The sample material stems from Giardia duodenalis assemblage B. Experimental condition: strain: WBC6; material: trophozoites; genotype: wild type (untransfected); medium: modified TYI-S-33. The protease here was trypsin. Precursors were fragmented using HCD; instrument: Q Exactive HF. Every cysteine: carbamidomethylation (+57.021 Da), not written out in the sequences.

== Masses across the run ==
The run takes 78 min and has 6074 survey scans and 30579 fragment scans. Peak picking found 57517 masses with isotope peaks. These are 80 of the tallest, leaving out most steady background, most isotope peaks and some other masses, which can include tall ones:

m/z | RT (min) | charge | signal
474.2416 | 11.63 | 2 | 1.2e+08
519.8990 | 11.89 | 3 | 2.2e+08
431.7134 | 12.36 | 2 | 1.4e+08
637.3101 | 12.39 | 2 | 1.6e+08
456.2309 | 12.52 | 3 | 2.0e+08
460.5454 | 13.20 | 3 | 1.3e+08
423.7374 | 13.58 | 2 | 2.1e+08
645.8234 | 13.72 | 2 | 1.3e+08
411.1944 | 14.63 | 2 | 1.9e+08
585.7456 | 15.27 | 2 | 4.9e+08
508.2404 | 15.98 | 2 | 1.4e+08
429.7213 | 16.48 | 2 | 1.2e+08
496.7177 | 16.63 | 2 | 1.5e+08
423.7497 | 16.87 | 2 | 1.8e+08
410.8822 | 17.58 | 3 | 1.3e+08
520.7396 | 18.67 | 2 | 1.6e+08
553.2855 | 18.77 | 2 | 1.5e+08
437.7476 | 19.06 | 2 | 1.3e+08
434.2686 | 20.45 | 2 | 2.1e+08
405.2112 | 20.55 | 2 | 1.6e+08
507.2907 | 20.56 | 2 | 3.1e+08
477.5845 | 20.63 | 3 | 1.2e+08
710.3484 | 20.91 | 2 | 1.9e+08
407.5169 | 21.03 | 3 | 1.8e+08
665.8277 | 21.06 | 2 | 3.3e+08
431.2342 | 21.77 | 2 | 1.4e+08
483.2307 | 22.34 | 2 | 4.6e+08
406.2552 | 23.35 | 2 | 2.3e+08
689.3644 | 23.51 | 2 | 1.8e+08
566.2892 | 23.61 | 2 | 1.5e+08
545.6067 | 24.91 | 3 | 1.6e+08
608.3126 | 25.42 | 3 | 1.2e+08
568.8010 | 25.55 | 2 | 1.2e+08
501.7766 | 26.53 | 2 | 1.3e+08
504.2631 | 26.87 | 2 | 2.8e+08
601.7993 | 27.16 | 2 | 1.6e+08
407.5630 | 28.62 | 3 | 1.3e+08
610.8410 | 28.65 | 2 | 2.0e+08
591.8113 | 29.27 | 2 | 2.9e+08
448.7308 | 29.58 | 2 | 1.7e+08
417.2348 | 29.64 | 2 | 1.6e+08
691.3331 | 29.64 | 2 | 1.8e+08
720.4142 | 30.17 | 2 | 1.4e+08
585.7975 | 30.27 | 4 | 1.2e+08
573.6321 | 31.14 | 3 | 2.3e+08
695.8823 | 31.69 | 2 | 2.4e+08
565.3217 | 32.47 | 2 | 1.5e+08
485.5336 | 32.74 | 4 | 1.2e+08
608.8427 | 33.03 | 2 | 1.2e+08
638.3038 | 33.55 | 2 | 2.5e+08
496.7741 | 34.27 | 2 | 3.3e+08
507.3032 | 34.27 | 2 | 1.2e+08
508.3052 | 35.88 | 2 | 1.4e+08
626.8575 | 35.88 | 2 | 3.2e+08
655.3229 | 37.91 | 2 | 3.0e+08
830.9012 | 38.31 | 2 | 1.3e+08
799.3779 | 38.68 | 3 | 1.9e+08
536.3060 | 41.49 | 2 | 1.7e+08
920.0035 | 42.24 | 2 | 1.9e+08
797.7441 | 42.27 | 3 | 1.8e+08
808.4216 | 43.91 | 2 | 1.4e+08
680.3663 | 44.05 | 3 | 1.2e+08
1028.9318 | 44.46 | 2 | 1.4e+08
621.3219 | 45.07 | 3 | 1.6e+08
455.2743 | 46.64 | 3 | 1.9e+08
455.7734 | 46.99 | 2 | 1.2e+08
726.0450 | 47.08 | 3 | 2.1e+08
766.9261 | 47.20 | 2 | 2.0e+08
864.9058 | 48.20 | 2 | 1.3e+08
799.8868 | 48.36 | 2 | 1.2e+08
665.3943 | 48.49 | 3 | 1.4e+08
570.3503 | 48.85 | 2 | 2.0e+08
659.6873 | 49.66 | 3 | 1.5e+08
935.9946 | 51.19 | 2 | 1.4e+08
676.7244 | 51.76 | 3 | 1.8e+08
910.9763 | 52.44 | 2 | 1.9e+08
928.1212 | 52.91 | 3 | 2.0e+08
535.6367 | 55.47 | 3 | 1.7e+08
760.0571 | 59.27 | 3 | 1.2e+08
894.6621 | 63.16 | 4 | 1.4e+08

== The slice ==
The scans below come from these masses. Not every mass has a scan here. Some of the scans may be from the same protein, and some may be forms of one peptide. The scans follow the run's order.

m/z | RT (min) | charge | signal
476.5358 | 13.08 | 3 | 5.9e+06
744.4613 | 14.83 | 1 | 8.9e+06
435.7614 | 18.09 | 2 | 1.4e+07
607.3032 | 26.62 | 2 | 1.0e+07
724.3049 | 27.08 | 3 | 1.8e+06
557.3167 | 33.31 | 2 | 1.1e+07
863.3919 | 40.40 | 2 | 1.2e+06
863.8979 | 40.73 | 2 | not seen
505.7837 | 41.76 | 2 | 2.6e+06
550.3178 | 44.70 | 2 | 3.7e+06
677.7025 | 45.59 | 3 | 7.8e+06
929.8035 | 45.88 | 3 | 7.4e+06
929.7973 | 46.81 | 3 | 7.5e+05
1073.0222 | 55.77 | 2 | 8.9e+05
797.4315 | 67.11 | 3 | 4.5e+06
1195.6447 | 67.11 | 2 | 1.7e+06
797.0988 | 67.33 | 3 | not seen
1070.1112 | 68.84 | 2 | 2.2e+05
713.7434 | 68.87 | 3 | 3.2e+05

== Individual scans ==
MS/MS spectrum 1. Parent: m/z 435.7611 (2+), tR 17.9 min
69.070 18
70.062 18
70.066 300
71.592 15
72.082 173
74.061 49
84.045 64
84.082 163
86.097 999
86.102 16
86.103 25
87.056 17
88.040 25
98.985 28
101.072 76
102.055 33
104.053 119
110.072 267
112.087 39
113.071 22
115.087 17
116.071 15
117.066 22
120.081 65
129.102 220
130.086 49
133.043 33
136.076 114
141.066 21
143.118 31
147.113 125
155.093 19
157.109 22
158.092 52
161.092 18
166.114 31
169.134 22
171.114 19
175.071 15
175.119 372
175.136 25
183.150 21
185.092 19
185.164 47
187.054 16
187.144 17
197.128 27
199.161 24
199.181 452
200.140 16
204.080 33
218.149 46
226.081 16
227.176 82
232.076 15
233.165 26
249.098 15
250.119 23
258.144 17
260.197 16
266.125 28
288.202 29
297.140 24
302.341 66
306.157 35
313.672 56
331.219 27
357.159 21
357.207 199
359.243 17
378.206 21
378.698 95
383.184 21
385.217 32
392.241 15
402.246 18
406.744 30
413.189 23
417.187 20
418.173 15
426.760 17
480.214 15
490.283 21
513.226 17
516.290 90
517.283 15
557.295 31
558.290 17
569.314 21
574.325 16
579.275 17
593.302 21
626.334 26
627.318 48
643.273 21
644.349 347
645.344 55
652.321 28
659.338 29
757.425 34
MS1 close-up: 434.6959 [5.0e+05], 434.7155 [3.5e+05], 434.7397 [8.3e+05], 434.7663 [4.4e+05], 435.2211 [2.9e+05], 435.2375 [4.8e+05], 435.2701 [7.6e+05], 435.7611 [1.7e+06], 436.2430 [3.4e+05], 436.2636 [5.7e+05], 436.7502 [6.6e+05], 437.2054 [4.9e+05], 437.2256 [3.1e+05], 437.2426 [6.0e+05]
Fragment annotation:
  86.097 immonium L/I
  199.181 a(2)
  175.119 y(1)
  644.349 y(5)
  516.290 y(4)
  227.176 b(2)
  101.072 immonium Q
  84.045 immonium Q-NH3
  158.092 y(1)-NH3
  627.318 y(5)-NH3
  112.087 immonium R-NH3
  385.217 y(3)-NH3
  288.202 y(2)
  157.109 y(1)-H2O
  402.246 y(3)
  87.056 immonium N
  426.760 prec-H2O^2
Peptide candidates:
1. LIQNNLR: high, 99%
From: Putative FYVE zinc finger protein (QR46_1299, A0A132NXC6)

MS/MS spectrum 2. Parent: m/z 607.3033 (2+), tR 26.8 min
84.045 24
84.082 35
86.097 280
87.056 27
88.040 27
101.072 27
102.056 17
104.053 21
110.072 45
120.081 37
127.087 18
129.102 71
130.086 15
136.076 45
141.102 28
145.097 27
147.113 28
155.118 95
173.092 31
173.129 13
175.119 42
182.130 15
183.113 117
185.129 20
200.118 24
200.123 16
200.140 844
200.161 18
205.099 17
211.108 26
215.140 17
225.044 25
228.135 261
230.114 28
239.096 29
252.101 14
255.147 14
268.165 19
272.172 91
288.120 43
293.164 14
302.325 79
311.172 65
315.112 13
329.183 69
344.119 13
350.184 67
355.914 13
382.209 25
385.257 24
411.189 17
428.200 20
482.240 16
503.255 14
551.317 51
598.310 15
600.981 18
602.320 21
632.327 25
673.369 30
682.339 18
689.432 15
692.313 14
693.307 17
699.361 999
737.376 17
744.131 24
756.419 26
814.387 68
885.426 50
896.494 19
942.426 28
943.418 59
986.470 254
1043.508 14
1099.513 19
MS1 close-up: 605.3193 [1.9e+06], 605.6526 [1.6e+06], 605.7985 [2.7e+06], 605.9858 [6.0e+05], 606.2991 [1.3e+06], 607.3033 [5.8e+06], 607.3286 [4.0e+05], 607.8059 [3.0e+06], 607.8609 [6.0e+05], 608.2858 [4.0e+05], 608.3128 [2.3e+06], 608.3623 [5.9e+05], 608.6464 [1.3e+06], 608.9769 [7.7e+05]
Fragment annotation:
  699.361 y(6)
  200.140 a(2)
  86.097 immonium L/I
  228.135 b(2)
  986.470 y(9)
  272.172 y(2)
  329.183 b(3)
  814.387 y(7)
  350.184 y(6)^2
  311.172 b(3)-H2O
  885.426 y(8)
  288.120 TAD internal
  175.119 y(1)
  173.092 TA internal
  145.097 TA-CO internal
  88.040 immonium D
  87.056 a(1)
  211.108 b(2)-NH3
  382.209 b(4)-H2O
  385.257 y(3)
  682.339 y(6)-NH3
  215.140 IT internal
  255.147 y(2)-NH3
  315.112 PGC internal
Peptide candidates:
1. NITADPGCIPR: high, 99%
From: Putative FYVE zinc finger protein (QR46_1299, A0A132NXC6)

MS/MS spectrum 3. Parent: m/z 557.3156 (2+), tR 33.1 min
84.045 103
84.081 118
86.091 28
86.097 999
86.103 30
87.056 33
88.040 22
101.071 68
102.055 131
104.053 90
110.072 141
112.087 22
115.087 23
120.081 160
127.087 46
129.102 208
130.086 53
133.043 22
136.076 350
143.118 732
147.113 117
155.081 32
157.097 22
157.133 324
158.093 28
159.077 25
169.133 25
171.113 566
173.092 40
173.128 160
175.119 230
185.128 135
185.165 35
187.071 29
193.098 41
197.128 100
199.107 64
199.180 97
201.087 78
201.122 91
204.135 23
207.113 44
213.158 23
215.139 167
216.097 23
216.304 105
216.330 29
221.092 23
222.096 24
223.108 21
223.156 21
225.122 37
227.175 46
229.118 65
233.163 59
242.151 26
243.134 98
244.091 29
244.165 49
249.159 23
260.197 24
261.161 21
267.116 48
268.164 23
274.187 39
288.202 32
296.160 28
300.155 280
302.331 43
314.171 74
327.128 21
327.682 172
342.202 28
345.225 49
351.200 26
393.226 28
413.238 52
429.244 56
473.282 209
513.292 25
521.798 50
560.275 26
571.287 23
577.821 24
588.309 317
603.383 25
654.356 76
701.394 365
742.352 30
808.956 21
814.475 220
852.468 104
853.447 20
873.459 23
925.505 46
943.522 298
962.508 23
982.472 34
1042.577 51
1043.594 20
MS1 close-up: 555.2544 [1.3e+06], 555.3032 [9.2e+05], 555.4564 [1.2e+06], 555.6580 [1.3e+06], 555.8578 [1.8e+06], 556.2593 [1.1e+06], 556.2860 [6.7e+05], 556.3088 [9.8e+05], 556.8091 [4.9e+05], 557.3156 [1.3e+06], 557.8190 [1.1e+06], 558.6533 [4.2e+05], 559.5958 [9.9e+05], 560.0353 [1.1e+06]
Fragment annotation:
  86.097 immonium L/I
  143.118 a(2)
  171.113 b(2)
  701.394 y(6)
  588.309 y(5)
  943.522 y(8)
  300.155 b(3)
  175.119 y(1)
  814.475 y(7)
  473.282 y(4)
  215.139 EL-CO internal
  102.055 immonium E
  84.045 immonium E-H2O
  243.134 EL internal
  199.180 LL-CO internal
  201.122 VE-CO internal
  101.071 immonium Q
  229.118 VE internal
  413.238 b(4)
  521.798 y(9)^2
  345.225 y(3)
  227.175 LL internal
  925.505 y(8)-H2O
  274.187 y(2)
  225.122 EL-H2O internal
  244.091 DQ internal
  342.202 VEL internal
  158.093 y(1)-NH3
  351.200 y(6)^2
  571.287 y(5)-NH3
  216.097 DQ-CO internal
  112.087 immonium R-NH3
  88.040 immonium D
Peptide candidates:
1. AVELLDQAVR: high, 99%
From: Putative FYVE zinc finger protein (QR46_1299, A0A132NXC6)

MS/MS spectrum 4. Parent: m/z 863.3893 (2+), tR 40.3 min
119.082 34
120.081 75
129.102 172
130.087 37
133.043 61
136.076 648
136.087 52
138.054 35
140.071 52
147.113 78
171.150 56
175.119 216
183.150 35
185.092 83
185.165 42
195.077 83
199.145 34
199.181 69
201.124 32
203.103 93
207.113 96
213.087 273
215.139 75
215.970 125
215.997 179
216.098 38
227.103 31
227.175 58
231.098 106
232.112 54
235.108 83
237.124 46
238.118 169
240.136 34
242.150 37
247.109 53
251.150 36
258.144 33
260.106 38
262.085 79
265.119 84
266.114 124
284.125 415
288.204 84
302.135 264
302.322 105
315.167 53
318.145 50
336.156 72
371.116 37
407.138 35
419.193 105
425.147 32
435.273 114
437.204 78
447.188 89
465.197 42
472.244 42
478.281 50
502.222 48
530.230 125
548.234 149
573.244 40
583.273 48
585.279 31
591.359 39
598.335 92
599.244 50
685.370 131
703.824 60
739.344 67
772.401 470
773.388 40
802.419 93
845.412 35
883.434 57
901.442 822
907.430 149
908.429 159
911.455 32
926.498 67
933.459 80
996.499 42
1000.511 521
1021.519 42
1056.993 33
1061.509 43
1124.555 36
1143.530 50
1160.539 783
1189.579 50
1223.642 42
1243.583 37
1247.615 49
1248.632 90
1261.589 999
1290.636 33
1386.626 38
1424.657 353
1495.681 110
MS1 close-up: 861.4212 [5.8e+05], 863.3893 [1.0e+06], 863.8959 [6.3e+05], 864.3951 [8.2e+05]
Fragment annotation:
  1261.589 y(10)
  901.442 y(7)
  1160.539 y(9)
  136.076 immonium Y
  1000.511 y(8)
  772.401 y(6)
  284.125 b(3)-H2O
  1424.657 y(11)
  213.087 b(2)-H2O
  302.135 b(3)
  175.119 y(1)
  548.234 b(5)-H2O
  685.370 y(5)
  435.273 y(3)
  1495.681 y(12)
  231.098 b(2)
  207.113 AY-CO internal
  203.103 a(2)
  598.335 y(4)
  447.188 b(4)-H2O
  288.204 y(2)
  265.119 YT internal
  235.108 AY internal
  262.085 TC internal
  437.204 a(4)
  120.081 immonium F
  336.156 TAY internal
  739.344 y(12)-H2O^2
  133.043 immonium C(cam)
  703.824 y(11)-H2O^2
  883.434 y(7)-H2O
  232.112 CV-CO internal
  247.109 YT-H2O internal
  318.145 TAY-H2O internal
  237.124 YT-CO internal
  465.197 b(4)
  260.106 CV internal
  1243.583 y(10)-H2O
  407.138 YTC-H2O internal
  425.147 YTC internal
Peptide candidates:
1. ETAYTCVESSYFLR: high, 99%
From: Putative FYVE zinc finger protein (QR46_1299, A0A132NXC6)

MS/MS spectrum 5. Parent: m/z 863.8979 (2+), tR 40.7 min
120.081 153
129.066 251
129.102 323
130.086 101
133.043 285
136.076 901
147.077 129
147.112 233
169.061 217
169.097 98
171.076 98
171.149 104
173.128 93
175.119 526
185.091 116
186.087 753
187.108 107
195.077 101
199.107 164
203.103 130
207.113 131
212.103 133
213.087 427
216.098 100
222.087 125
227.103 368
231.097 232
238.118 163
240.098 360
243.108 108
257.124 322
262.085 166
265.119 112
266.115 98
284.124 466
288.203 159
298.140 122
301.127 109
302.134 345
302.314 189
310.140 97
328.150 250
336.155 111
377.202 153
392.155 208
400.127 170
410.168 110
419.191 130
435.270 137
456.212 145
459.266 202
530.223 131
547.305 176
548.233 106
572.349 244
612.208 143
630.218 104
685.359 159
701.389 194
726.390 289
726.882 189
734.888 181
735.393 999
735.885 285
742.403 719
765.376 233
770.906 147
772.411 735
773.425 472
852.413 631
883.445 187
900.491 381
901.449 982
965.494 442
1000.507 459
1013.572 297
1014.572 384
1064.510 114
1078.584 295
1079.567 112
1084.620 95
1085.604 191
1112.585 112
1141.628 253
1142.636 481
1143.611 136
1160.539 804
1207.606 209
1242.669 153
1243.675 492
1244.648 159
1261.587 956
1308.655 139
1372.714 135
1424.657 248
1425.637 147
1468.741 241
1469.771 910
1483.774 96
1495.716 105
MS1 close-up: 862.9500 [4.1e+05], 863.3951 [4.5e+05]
Fragment annotation:
  901.449 y(7)
  1261.587 y(10)
  136.076 immonium Y
  1160.539 y(9)
  175.119 y(1)
  284.124 b(3)-H2O
  1000.507 y(8)
  213.087 b(2)-H2O
  302.134 b(3)
  133.043 immonium C(cam)
  1424.657 y(11)
  231.097 b(2)
  685.359 y(5)
  288.203 y(2)
  120.081 immonium F
  435.270 y(3)
  203.103 a(2)
  336.155 TAY internal
  548.233 b(5)-H2O
Peptide candidates:
1. ETAYTCVESSYFLR picked at isotope +1: high, 99%
From: Putative FYVE zinc finger protein (QR46_1299, A0A132NXC6)

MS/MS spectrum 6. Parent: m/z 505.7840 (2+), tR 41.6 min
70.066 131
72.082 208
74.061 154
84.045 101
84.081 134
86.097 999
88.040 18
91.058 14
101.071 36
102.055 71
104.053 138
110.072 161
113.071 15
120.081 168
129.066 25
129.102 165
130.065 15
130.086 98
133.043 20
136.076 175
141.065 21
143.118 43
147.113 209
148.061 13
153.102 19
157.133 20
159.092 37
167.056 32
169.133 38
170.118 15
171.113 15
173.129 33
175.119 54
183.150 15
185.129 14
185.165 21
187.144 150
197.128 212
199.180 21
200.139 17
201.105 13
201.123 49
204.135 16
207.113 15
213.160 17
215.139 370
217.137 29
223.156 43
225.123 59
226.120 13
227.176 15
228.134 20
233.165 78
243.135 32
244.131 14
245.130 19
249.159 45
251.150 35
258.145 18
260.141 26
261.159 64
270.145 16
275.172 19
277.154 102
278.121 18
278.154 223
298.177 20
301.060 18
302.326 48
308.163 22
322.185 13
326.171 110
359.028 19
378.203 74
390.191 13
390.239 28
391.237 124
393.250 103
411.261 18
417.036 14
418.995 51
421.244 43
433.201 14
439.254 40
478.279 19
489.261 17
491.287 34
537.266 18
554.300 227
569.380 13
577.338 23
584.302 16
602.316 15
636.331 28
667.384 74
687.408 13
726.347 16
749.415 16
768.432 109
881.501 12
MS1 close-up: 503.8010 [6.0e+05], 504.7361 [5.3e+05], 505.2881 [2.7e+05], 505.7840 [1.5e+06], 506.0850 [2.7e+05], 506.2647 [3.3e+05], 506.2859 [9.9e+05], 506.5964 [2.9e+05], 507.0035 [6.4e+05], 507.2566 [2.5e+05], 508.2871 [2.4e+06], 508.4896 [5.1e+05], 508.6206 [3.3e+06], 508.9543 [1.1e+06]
Fragment annotation:
  86.097 immonium L/I
  215.139 a(2)
  554.300 y(4)
  278.154 y(2)
  147.113 y(1)
  136.076 immonium Y
  129.102 y(1)-H2O
  74.061 immonium T
  104.053 immonium M
  84.081 immonium K-NH3
  391.237 y(3)
  326.171 b(3)-H2O
  768.432 y(6)
  277.154 LY internal
  84.045 immonium E-H2O
  130.086 y(1)-NH3
  378.203 TLY internal
  667.384 y(5)
  102.055 a(1)
  225.123 b(2)-H2O
  249.159 LY-CO internal
  439.254 b(4)-H2O
  491.287 LTLY internal
  243.135 b(2)
  217.137 LM-CO internal
  390.239 LYL internal
  260.141 y(2)-H2O
  245.130 LM internal
  602.316 b(5)-H2O
Peptide candidates:
1. ELTLYLMK: high, 99%
From: Putative FYVE zinc finger protein (QR46_1299, A0A132NXC6)

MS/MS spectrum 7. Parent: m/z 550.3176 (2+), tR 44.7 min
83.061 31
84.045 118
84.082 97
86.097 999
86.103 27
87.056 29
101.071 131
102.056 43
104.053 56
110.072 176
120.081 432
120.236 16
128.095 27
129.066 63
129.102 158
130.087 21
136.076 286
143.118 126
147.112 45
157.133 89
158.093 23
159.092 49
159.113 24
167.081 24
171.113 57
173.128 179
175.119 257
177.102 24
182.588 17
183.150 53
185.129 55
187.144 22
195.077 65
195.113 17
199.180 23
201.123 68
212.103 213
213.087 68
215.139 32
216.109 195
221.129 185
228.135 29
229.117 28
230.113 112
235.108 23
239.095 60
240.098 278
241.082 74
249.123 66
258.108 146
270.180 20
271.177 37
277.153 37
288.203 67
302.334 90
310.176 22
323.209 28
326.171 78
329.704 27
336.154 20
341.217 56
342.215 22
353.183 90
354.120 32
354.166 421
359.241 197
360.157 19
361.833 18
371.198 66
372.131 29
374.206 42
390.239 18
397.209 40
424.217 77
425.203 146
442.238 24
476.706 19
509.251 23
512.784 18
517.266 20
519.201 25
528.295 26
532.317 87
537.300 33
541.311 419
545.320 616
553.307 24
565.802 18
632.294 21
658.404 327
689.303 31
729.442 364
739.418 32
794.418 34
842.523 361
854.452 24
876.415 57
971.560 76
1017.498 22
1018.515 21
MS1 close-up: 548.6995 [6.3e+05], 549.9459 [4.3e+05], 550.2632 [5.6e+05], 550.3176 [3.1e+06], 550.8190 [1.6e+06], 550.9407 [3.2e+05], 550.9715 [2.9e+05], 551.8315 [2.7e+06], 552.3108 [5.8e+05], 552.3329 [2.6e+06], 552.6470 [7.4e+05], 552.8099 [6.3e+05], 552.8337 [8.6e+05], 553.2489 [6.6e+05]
Fragment annotation:
  86.097 immonium L/I
  545.320 y(4)
  354.166 b(3)-NH3
  541.311 prec-H2O^2
  729.442 y(6)
  842.523 y(7)
  658.404 y(5)
  240.098 b(2)-H2O
  175.119 y(1)
  359.241 y(3)
  425.203 b(4)-NH3
  258.108 b(2)
  101.071 a(1)
  84.045 immonium E-H2O
  230.113 a(2)
  353.183 b(3)-H2O
  157.133 LA-CO internal
  424.217 b(4)-H2O
  971.560 y(8)
  241.082 b(2)-NH3
  288.203 y(2)
  185.129 LA internal
  159.092 immonium W
  102.056 immonium E
  271.177 y(2)-NH3
  794.418 b(7)-H2O
  537.300 b(5)-H2O
  329.704 y(5)^2
  528.295 y(4)-NH3
  158.093 y(1)-NH3
  342.215 y(3)-NH3
Peptide candidates:
1. QELAIWALR: high, 99%
From: Putative FYVE zinc finger protein (QR46_1299, A0A132NXC6)

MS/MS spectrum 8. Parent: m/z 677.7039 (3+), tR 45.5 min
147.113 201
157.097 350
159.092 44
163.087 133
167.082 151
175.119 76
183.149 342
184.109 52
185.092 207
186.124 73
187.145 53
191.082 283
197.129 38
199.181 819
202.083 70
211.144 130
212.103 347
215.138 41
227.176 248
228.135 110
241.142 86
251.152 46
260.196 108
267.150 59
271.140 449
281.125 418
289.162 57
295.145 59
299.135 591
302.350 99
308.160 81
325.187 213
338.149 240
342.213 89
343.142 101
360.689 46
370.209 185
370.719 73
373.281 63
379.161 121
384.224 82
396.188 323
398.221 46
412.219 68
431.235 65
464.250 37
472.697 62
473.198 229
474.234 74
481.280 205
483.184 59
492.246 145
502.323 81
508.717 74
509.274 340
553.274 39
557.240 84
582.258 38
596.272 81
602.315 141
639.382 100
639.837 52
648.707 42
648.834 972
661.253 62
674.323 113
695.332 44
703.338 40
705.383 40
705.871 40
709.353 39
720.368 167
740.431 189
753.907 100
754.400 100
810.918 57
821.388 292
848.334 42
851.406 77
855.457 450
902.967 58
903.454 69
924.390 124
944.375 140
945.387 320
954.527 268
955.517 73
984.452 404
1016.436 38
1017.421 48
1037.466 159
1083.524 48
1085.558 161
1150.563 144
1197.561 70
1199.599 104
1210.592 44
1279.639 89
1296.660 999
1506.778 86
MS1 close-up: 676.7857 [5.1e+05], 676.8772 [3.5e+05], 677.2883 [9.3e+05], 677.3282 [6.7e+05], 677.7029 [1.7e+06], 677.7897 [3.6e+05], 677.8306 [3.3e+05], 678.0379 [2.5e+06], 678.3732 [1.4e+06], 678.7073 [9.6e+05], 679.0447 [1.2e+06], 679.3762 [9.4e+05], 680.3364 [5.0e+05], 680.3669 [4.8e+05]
Fragment annotation:
  1296.660 y(11)
  648.834 y(11)^2
  199.181 a(2)
  299.135 PSN internal
  855.457 y(7)
  281.125 PSN-H2O internal
  509.274 PSNPI internal
  396.188 PSNP internal
  954.527 y(8)
  227.176 b(2)
  325.187 NPI internal
  147.113 y(1)
  740.431 y(6)
  1085.558 y(9)
  602.315 y(16)^3
  260.196 y(2)
  1199.599 y(10)
  343.142 PNM internal
  753.907 y(13)^2
  639.382 y(5)
  1279.639 y(11)-NH3
  557.240 PNMVD internal
  502.323 y(4)
  370.719 y(6)^2
  412.219 LPSN internal
  373.281 y(3)
  483.184 DTHE internal
  902.967 y(16)^2
  810.918 y(14)^2
  187.145 y(3)^2
  639.837 y(11)-H2O^2
  705.383 y(12)^2
Peptide candidates:
1. LLPSNPIPNMVDTHEILK: high, 99%
From: Putative FYVE zinc finger protein (QR46_1299, A0A132NXC6)

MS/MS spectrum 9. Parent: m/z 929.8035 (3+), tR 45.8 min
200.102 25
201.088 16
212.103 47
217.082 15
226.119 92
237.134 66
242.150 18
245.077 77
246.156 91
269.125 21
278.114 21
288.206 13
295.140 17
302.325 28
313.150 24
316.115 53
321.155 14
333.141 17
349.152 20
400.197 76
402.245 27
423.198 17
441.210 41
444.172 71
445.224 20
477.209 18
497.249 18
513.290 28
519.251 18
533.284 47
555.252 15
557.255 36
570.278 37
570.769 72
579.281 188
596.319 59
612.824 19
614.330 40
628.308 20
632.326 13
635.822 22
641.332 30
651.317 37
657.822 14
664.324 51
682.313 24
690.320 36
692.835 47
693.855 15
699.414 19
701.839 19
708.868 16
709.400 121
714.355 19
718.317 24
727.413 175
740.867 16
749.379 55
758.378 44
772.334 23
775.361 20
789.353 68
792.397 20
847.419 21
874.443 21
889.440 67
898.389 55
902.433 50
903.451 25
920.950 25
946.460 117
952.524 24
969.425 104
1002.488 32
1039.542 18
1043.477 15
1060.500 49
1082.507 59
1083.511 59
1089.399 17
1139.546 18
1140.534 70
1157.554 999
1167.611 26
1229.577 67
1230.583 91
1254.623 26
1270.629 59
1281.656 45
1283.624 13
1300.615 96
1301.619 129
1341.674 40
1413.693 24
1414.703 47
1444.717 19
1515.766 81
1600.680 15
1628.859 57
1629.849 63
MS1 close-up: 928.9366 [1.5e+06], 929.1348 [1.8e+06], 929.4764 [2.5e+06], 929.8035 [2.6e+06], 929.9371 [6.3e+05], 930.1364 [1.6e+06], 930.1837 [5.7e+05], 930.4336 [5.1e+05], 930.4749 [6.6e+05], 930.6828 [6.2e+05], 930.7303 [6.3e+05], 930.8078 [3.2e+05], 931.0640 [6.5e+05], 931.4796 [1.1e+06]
Fragment annotation:
  1157.554 y(10)
  579.281 y(10)^2
  727.413 b(6)
  709.400 b(6)-H2O
  946.460 y(8)
  226.119 PQ internal
  1515.766 b(14)
  400.197 b(3)
  570.769 y(10)-NH3^2
  1140.534 y(10)-NH3
  889.440 y(7)
  237.134 b(2)
  1629.849 b(15) 13C
  1270.629 y(11)
  596.319 b(5)-H2O
  1628.859 b(15)
  749.379 b(14)-H2O^2
  664.324 y(5)
  1060.500 y(9)
  212.103 PN internal
  533.284 y(4)
  1281.656 b(12)
  758.378 b(14)^2
  441.210 PQSQ internal
  614.330 b(5)
  1341.674 y(12)
  641.332 b(12)^2
  513.290 b(4)
  402.245 y(3)
  1167.611 b(10)
  952.524 b(8)
  313.150 PQS internal
  635.822 y(11)^2
  269.125 PNG internal
  278.114 GGY internal
  349.152 GGYA internal
  792.397 y(6)
  445.224 y(7)^2
  775.361 y(6)-NH3
  1444.717 b(13)
  699.414 a(6)
  714.355 b(13)-NH3^2
  612.824 b(11)^2
  1039.542 b(9)
  295.140 PQS-H2O internal
  1043.477 y(9)-NH3
  555.252 PQSQGG internal
  632.326 b(12)-H2O^2
  288.206 y(2)
Peptide candidates:
1. VHYITLPQSQGGYAIPNGPQMMNLR picked at isotope +2: medium, 75%
2. VHYITLPQSQGGYALPNGPQMMNLR picked at isotope +2: very low, 20%
From: Putative FYVE zinc finger protein (QR46_1299, A0A132NXC6)

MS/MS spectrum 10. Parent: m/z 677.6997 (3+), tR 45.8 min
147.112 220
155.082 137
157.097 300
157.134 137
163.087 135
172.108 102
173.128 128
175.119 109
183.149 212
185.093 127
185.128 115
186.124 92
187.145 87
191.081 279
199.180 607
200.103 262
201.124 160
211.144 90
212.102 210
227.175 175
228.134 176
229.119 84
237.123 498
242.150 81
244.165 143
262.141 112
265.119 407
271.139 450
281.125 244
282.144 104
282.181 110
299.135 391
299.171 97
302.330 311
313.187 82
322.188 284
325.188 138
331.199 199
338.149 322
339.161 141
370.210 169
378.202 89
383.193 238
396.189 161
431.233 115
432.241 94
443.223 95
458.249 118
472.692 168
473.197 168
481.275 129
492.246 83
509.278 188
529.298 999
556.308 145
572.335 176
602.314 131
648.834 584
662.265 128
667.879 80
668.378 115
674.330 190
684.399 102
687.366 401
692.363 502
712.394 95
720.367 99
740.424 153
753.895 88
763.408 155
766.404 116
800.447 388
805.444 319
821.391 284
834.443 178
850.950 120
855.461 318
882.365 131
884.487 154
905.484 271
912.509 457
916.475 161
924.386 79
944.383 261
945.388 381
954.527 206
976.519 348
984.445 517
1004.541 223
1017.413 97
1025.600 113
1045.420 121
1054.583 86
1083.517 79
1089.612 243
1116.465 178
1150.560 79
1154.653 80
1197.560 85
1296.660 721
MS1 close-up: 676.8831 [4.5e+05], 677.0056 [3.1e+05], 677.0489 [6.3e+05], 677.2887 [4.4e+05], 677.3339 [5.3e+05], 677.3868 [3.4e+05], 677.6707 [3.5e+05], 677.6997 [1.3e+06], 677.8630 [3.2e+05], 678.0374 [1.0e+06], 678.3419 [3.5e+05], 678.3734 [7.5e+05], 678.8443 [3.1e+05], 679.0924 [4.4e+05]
Same precursor as scan 8 and at about the same time. Shared peaks include that scan's y(3)^2, y(6), y(7), y(8), y(11), y(11)^2, y(13)^2 and y(16)^3.
Fragment annotation:
  1296.660 y(11)
  199.180 a(2)
  648.834 y(11)^2
  855.461 y(7)
  821.391 b(15)-NH3^2
  147.112 y(1)
  954.527 y(8)
  227.175 b(2)
  740.424 y(6)
  602.314 y(16)^3
  753.895 y(13)^2
  187.145 y(3)^2
Peptide candidates:
1. LLPSNPIPNMVDTHEILK: fairly high, 90%
From: Putative FYVE zinc finger protein (QR46_1299, A0A132NXC6)

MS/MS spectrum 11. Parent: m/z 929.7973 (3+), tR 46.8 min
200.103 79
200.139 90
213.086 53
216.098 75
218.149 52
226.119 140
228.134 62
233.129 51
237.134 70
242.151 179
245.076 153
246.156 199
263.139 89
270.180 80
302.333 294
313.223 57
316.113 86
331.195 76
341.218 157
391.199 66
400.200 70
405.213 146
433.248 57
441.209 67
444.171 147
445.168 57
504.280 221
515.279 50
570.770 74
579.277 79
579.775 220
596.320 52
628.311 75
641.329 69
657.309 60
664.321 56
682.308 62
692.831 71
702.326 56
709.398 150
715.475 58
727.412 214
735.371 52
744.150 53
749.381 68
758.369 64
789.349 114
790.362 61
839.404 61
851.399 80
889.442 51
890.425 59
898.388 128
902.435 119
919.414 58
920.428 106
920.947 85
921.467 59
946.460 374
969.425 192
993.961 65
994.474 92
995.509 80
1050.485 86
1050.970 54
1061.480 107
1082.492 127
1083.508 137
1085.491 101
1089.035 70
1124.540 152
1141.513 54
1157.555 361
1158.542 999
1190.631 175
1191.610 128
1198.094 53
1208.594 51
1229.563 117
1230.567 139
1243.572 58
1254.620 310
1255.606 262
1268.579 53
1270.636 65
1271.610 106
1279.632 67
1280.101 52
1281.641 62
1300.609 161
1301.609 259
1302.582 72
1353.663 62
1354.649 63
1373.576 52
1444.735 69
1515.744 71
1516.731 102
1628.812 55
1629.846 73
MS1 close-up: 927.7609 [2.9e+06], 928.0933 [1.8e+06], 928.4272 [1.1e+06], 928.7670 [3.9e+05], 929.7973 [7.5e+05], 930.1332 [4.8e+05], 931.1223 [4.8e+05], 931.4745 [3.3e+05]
Fragment annotation:
  1158.542 y(10)
  946.460 y(8)
  1254.620 y(11)-NH3
  579.775 y(10)^2
  727.412 b(6)
  709.398 b(6)-H2O
  405.213 GYAL internal
  1061.480 y(9)
  1271.610 y(11)
  1515.744 b(14)
  237.134 b(2)
  400.200 b(3)
  1444.735 b(13)
  641.329 b(12)^2
  749.381 b(14)-H2O^2
  441.209 PQSQ internal
  758.369 b(14)^2
  1281.641 b(12)
  664.321 y(5)
  1628.812 b(15)
  1141.513 y(10)-NH3
  596.320 b(5)-H2O
  889.442 y(7)
Peptide candidates:
1. VHYITLPQSQGGYALPN(deam)GPQMMNLR picked at isotope +1: fairly high, 90%
From: Putative FYVE zinc finger protein (QR46_1299, A0A132NXC6)

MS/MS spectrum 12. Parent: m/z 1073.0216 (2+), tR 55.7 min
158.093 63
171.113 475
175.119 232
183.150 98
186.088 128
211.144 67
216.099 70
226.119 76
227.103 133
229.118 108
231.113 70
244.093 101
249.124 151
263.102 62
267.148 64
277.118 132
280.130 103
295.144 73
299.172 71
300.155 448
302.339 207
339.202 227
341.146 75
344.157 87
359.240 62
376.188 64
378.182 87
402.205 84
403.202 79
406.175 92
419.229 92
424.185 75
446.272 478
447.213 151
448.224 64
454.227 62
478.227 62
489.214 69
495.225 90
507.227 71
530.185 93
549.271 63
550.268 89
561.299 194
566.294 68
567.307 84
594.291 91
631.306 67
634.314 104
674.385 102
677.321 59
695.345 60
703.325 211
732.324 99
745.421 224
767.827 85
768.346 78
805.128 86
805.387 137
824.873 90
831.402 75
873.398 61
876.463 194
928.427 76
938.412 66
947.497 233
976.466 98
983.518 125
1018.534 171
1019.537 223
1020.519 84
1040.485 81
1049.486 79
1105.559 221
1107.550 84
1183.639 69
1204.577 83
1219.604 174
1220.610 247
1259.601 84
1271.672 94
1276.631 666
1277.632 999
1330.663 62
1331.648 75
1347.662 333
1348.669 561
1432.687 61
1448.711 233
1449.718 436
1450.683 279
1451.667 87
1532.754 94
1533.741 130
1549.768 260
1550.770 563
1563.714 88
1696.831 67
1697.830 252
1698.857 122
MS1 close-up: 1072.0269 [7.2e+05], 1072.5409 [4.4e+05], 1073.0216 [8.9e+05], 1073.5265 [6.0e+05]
Fragment annotation:
  446.272 y(4)
  171.113 b(2)
  300.155 b(3)
  1450.683 y(15)
  175.119 y(1)
  745.421 y(7)
  561.299 y(5)
  1533.741 y(16)-H2O
  674.385 y(6)
  594.291 b(5)
  566.294 a(5)
  158.093 y(1)-NH3
  359.240 y(3)
  1432.687 y(15)-H2O
  695.345 b(6)
Peptide candidates:
1. AVEFFTSAGNSAAM(ox)ALDSALR: fairly high, 95%
From: Putative FYVE zinc finger protein (QR46_1299, A0A132NXC6)

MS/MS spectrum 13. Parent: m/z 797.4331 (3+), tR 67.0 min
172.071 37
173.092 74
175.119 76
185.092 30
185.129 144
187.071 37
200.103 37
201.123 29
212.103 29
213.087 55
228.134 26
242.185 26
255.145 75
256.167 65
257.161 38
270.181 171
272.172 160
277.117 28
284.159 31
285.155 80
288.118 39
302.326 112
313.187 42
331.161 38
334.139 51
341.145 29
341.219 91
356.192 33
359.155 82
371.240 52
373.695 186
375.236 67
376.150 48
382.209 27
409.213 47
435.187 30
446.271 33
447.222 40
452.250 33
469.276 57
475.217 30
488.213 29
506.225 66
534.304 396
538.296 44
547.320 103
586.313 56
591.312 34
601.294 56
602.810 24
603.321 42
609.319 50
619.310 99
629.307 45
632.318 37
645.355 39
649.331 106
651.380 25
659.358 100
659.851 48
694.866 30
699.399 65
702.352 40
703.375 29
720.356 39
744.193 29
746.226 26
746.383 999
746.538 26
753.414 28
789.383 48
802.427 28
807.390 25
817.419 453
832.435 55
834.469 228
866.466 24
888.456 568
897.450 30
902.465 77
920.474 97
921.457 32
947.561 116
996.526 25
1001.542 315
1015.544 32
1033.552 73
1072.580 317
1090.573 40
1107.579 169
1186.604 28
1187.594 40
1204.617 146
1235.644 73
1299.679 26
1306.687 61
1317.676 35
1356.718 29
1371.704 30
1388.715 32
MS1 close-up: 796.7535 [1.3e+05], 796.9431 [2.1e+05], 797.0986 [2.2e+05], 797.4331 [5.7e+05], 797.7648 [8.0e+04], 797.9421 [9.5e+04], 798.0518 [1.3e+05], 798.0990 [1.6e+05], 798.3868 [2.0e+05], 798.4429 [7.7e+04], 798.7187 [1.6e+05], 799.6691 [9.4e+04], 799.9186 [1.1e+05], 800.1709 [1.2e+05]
Fragment annotation:
  746.383 y(6)
  888.456 y(8)
  817.419 y(7)
  534.304 y(4)
  1072.580 y(10)
  1001.542 y(9)
  373.695 y(6)^2
  272.172 y(2)
  1204.617 b(12)
  185.129 IA internal
  649.331 y(5)
  619.310 b(6)
  920.474 b(9)
  359.155 b(4)
  285.155 IGN internal
  902.465 b(9)-H2O
  175.119 y(1)
  255.145 y(2)-NH3
  173.092 b(2)
  1033.552 b(10)
  506.225 b(5)
  256.167 ALA internal
  601.294 b(6)-H2O
  213.087 PD internal
  371.240 y(3)
  334.139 GEF internal
  376.150 PDY internal
  789.383 b(8)-H2O
  409.213 y(7)^2
  447.222 GEFI internal
  702.352 b(7)-H2O
  1187.594 b(12)-NH3
  1090.573 b(11)
  288.118 TGE internal
  720.356 b(7)
  331.161 a(4)
  172.071 GN internal
  187.071 GE internal
  591.312 a(6)
  356.192 GNIA internal
  1015.544 b(10)-H2O
  475.217 PDYV internal
  1371.704 b(14)-NH3
  185.092 PD-CO internal
  435.187 TGEF internal
  201.123 SL internal
  488.213 b(5)-H2O
  1356.718 y(13)
  212.103 b(3)-H2O
  341.145 b(4)-H2O
  1186.604 b(12)-H2O
  277.117 EF internal
  228.134 NI internal
  1299.679 b(13)-H2O
  807.390 b(8)
Peptide candidates:
1. ATGEFITSLIGNIALAAPDYVPR picked at isotope +1: high, 99%
From: Putative FYVE zinc finger protein (QR46_1299, A0A132NXC6)

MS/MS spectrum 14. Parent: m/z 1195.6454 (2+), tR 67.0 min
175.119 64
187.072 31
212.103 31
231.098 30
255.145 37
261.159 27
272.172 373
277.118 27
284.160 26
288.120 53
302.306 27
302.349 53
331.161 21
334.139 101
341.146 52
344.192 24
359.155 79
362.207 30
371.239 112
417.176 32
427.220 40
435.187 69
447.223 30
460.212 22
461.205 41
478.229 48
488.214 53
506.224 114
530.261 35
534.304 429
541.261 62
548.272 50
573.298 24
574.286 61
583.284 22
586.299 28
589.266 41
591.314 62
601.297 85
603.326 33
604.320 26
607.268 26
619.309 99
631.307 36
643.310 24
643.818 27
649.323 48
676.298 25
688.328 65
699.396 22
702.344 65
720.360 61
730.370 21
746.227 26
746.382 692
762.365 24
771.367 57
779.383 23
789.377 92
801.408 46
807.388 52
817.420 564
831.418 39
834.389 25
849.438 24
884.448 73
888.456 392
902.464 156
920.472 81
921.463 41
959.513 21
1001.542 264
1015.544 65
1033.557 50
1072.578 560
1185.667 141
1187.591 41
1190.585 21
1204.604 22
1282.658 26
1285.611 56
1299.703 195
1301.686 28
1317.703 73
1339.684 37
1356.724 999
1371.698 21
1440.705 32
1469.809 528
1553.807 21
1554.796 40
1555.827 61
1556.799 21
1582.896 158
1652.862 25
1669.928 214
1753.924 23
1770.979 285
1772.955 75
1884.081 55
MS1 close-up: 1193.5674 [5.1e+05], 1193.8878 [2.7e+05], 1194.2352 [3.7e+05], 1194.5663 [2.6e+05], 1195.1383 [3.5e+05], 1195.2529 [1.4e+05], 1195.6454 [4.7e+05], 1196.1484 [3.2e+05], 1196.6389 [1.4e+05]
Fragment annotation:
  1356.724 y(13)
  746.382 y(6)
  817.420 y(7)
  1072.578 y(10)
  1469.809 y(14)
  534.304 y(4)
  888.456 y(8)
  272.172 y(2)
  1770.979 y(17)
  1001.542 y(9)
  1669.928 y(16)
  1299.703 y(12)
  1582.896 y(15)
  902.464 b(9)-H2O
  1185.667 y(11)
  506.224 b(5)
  371.239 y(3)
  334.139 GEF internal
  619.309 b(6)
  789.377 b(8)-H2O
  601.297 b(6)-H2O
  920.472 b(9)
  359.155 b(4)
  1317.703 b(13)
  435.187 TGEF internal
  702.344 b(7)-H2O
  1015.544 b(10)-H2O
  175.119 y(1)
  591.314 a(6)
  720.360 b(7)
  1555.827 b(16)-NH3
  288.120 TGE internal
  488.214 b(5)-H2O
  341.146 b(4)-H2O
  807.388 b(8)
  1033.557 b(10)
  649.323 y(5)
  478.229 a(5)
  1187.591 b(12)-NH3
  255.145 y(2)-NH3
  187.072 GE internal
  212.103 b(3)-H2O
  362.207 FIT internal
  447.223 GEFI internal
  261.159 FI internal
  277.118 EF internal
  331.161 a(4)
Peptide candidates:
1. ATGEFITSLIGNIALAAPDYVPR picked at isotope +1: high, 99%
From: Putative FYVE zinc finger protein (QR46_1299, A0A132NXC6)

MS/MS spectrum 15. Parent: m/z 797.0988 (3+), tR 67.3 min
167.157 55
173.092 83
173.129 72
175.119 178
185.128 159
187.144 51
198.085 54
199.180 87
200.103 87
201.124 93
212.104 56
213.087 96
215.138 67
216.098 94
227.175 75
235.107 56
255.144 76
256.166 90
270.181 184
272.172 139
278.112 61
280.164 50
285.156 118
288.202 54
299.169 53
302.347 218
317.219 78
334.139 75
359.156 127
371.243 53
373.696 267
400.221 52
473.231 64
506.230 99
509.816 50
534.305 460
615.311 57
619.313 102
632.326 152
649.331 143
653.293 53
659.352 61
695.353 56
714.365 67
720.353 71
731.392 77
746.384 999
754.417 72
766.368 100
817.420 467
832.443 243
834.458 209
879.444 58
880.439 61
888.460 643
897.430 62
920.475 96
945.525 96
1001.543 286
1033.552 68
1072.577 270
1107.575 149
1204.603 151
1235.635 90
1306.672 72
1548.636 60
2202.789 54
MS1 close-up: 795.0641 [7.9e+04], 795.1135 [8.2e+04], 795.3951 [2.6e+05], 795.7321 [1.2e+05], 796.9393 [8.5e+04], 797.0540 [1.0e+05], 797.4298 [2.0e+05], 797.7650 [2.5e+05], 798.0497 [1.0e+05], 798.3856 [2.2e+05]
Fragment annotation:
  746.384 y(6)
  888.460 y(8)
  817.420 y(7)
  534.305 y(4)
  1001.543 y(9)
  1072.577 y(10)
  373.696 y(6)^2
  175.119 y(1)
  185.128 IA internal
  649.331 y(5)
  272.172 y(2)
  359.156 b(4)
  285.156 IGN internal
  619.313 b(6)
  506.230 b(5)
  213.087 PD internal
  920.475 b(9)
  201.124 SL internal
  256.166 ALA internal
  199.180 LI-CO internal
  173.092 b(2)
  255.144 y(2)-NH3
  227.175 LI internal
  334.139 GEF internal
  173.129 SL-CO internal
  720.353 b(7)
  1033.552 b(10)
  215.138 IT internal
  212.104 b(3)-H2O
  299.169 NIA internal
  371.243 y(3)
  187.144 IT-CO internal
Peptide candidates:
1. ATGEFITSLIGNIALAAPDYVPR: high, 99%
From: Putative FYVE zinc finger protein (QR46_1299, A0A132NXC6)

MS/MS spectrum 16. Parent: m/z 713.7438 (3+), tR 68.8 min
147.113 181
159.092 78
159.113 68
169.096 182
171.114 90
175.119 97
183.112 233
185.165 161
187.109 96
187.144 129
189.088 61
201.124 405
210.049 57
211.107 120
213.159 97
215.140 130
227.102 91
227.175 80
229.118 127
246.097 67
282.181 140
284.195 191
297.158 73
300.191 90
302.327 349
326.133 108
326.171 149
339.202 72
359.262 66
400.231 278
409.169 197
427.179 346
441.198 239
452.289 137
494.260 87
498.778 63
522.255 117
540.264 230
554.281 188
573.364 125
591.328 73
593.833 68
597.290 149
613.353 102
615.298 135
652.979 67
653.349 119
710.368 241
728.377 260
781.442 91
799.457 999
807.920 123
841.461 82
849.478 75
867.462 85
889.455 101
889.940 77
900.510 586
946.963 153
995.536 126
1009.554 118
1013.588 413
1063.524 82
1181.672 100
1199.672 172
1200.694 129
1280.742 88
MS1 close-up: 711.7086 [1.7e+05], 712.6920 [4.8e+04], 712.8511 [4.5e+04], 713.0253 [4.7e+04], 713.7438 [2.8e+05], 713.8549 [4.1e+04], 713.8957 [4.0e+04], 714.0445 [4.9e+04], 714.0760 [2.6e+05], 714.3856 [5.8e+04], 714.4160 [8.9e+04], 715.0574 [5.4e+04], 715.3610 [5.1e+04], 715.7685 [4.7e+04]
Fragment annotation:
  799.457 y(7)
  900.510 y(8)
  1013.588 y(9)
  201.124 a(2)
  427.179 b(4)-H2O
  400.231 y(7)^2
  728.377 b(7)
  710.368 b(7)-H2O
  441.198 PEVD internal
  540.264 b(5)-H2O
  284.195 IGI internal
  554.281 PEVDL internal
  169.096 VS-H2O internal
  147.113 y(1)
  1199.672 y(11)
  185.165 IV-CO internal
  326.171 PEV internal
  597.290 b(6)-H2O
  282.181 IVS-H2O internal
  615.298 b(6)
  215.140 TI internal
  187.144 TI-CO internal
  229.118 b(2)
  573.364 y(5)
  211.107 b(2)-H2O
  653.349 PEVDLV internal
  1009.554 b(10)-H2O
  326.133 b(3)-H2O
  1181.672 y(11)-H2O
  213.159 IV internal
  187.109 VS internal
  227.102 PE internal
  781.442 y(7)-H2O
  300.191 IVS internal
  171.114 IG internal
  1280.742 y(12)-H2O
  841.461 b(8)
  227.175 II internal
  159.113 VS-CO internal
  359.262 y(3)
  498.778 y(9)-NH3^2
Peptide candidates:
1. EVDTIGIIVSVLTPEVDLVK: high, 99%
From: Putative FYVE zinc finger protein (QR46_1299, A0A132NXC6)

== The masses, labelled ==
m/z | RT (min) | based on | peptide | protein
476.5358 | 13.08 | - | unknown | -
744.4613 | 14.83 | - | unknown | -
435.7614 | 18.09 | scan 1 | LIQNNLR | Putative FYVE zinc finger protein (A0A132NXC6)
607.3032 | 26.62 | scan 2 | NITADPGCIPR | Putative FYVE zinc finger protein (A0A132NXC6)
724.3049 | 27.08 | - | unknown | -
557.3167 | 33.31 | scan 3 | AVELLDQAVR | Putative FYVE zinc finger protein (A0A132NXC6)
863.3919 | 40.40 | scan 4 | ETAYTCVESSYFLR | Putative FYVE zinc finger protein (A0A132NXC6)
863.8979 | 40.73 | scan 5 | ETAYTCVESSYFLR picked at isotope +1 | Putative FYVE zinc finger protein (A0A132NXC6)
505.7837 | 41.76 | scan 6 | ELTLYLMK | Putative FYVE zinc finger protein (A0A132NXC6)
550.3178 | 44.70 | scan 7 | QELAIWALR | Putative FYVE zinc finger protein (A0A132NXC6)
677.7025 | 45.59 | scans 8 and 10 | LLPSNPIPNMVDTHEILK | Putative FYVE zinc finger protein (A0A132NXC6)
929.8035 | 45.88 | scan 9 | VHYITLPQSQGGYAIPNGPQMMNLR picked at isotope +2 (I or L uncertain) | Putative FYVE zinc finger protein (A0A132NXC6)
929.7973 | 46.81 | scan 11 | VHYITLPQSQGGYALPN(deam)GPQMMNLR picked at isotope +1 | Putative FYVE zinc finger protein (A0A132NXC6)
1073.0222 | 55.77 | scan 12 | AVEFFTSAGNSAAM(ox)ALDSALR | Putative FYVE zinc finger protein (A0A132NXC6)
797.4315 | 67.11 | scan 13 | ATGEFITSLIGNIALAAPDYVPR picked at isotope +1 | Putative FYVE zinc finger protein (A0A132NXC6)
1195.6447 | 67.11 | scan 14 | ATGEFITSLIGNIALAAPDYVPR picked at isotope +1 | Putative FYVE zinc finger protein (A0A132NXC6)
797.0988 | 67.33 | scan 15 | ATGEFITSLIGNIALAAPDYVPR | Putative FYVE zinc finger protein (A0A132NXC6)
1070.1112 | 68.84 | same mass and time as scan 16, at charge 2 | EVDTIGIIVSVLTPEVDLVK | Putative FYVE zinc finger protein (A0A132NXC6)
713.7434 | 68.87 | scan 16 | EVDTIGIIVSVLTPEVDLVK | Putative FYVE zinc finger protein (A0A132NXC6)

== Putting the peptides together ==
- Scans 1, 2, 3, 4, 5, 6, 7, 8, 9, 10, 11, 12, 13, 14, 15 and 16: 12 peptides of Putative FYVE zinc finger protein (QR46_1299, A0A132NXC6). These scans cover residues 333-339, 358-367, 376-400, 433-472, 493-533, 584-604, 655-662 and 667-680 of its 992 residues.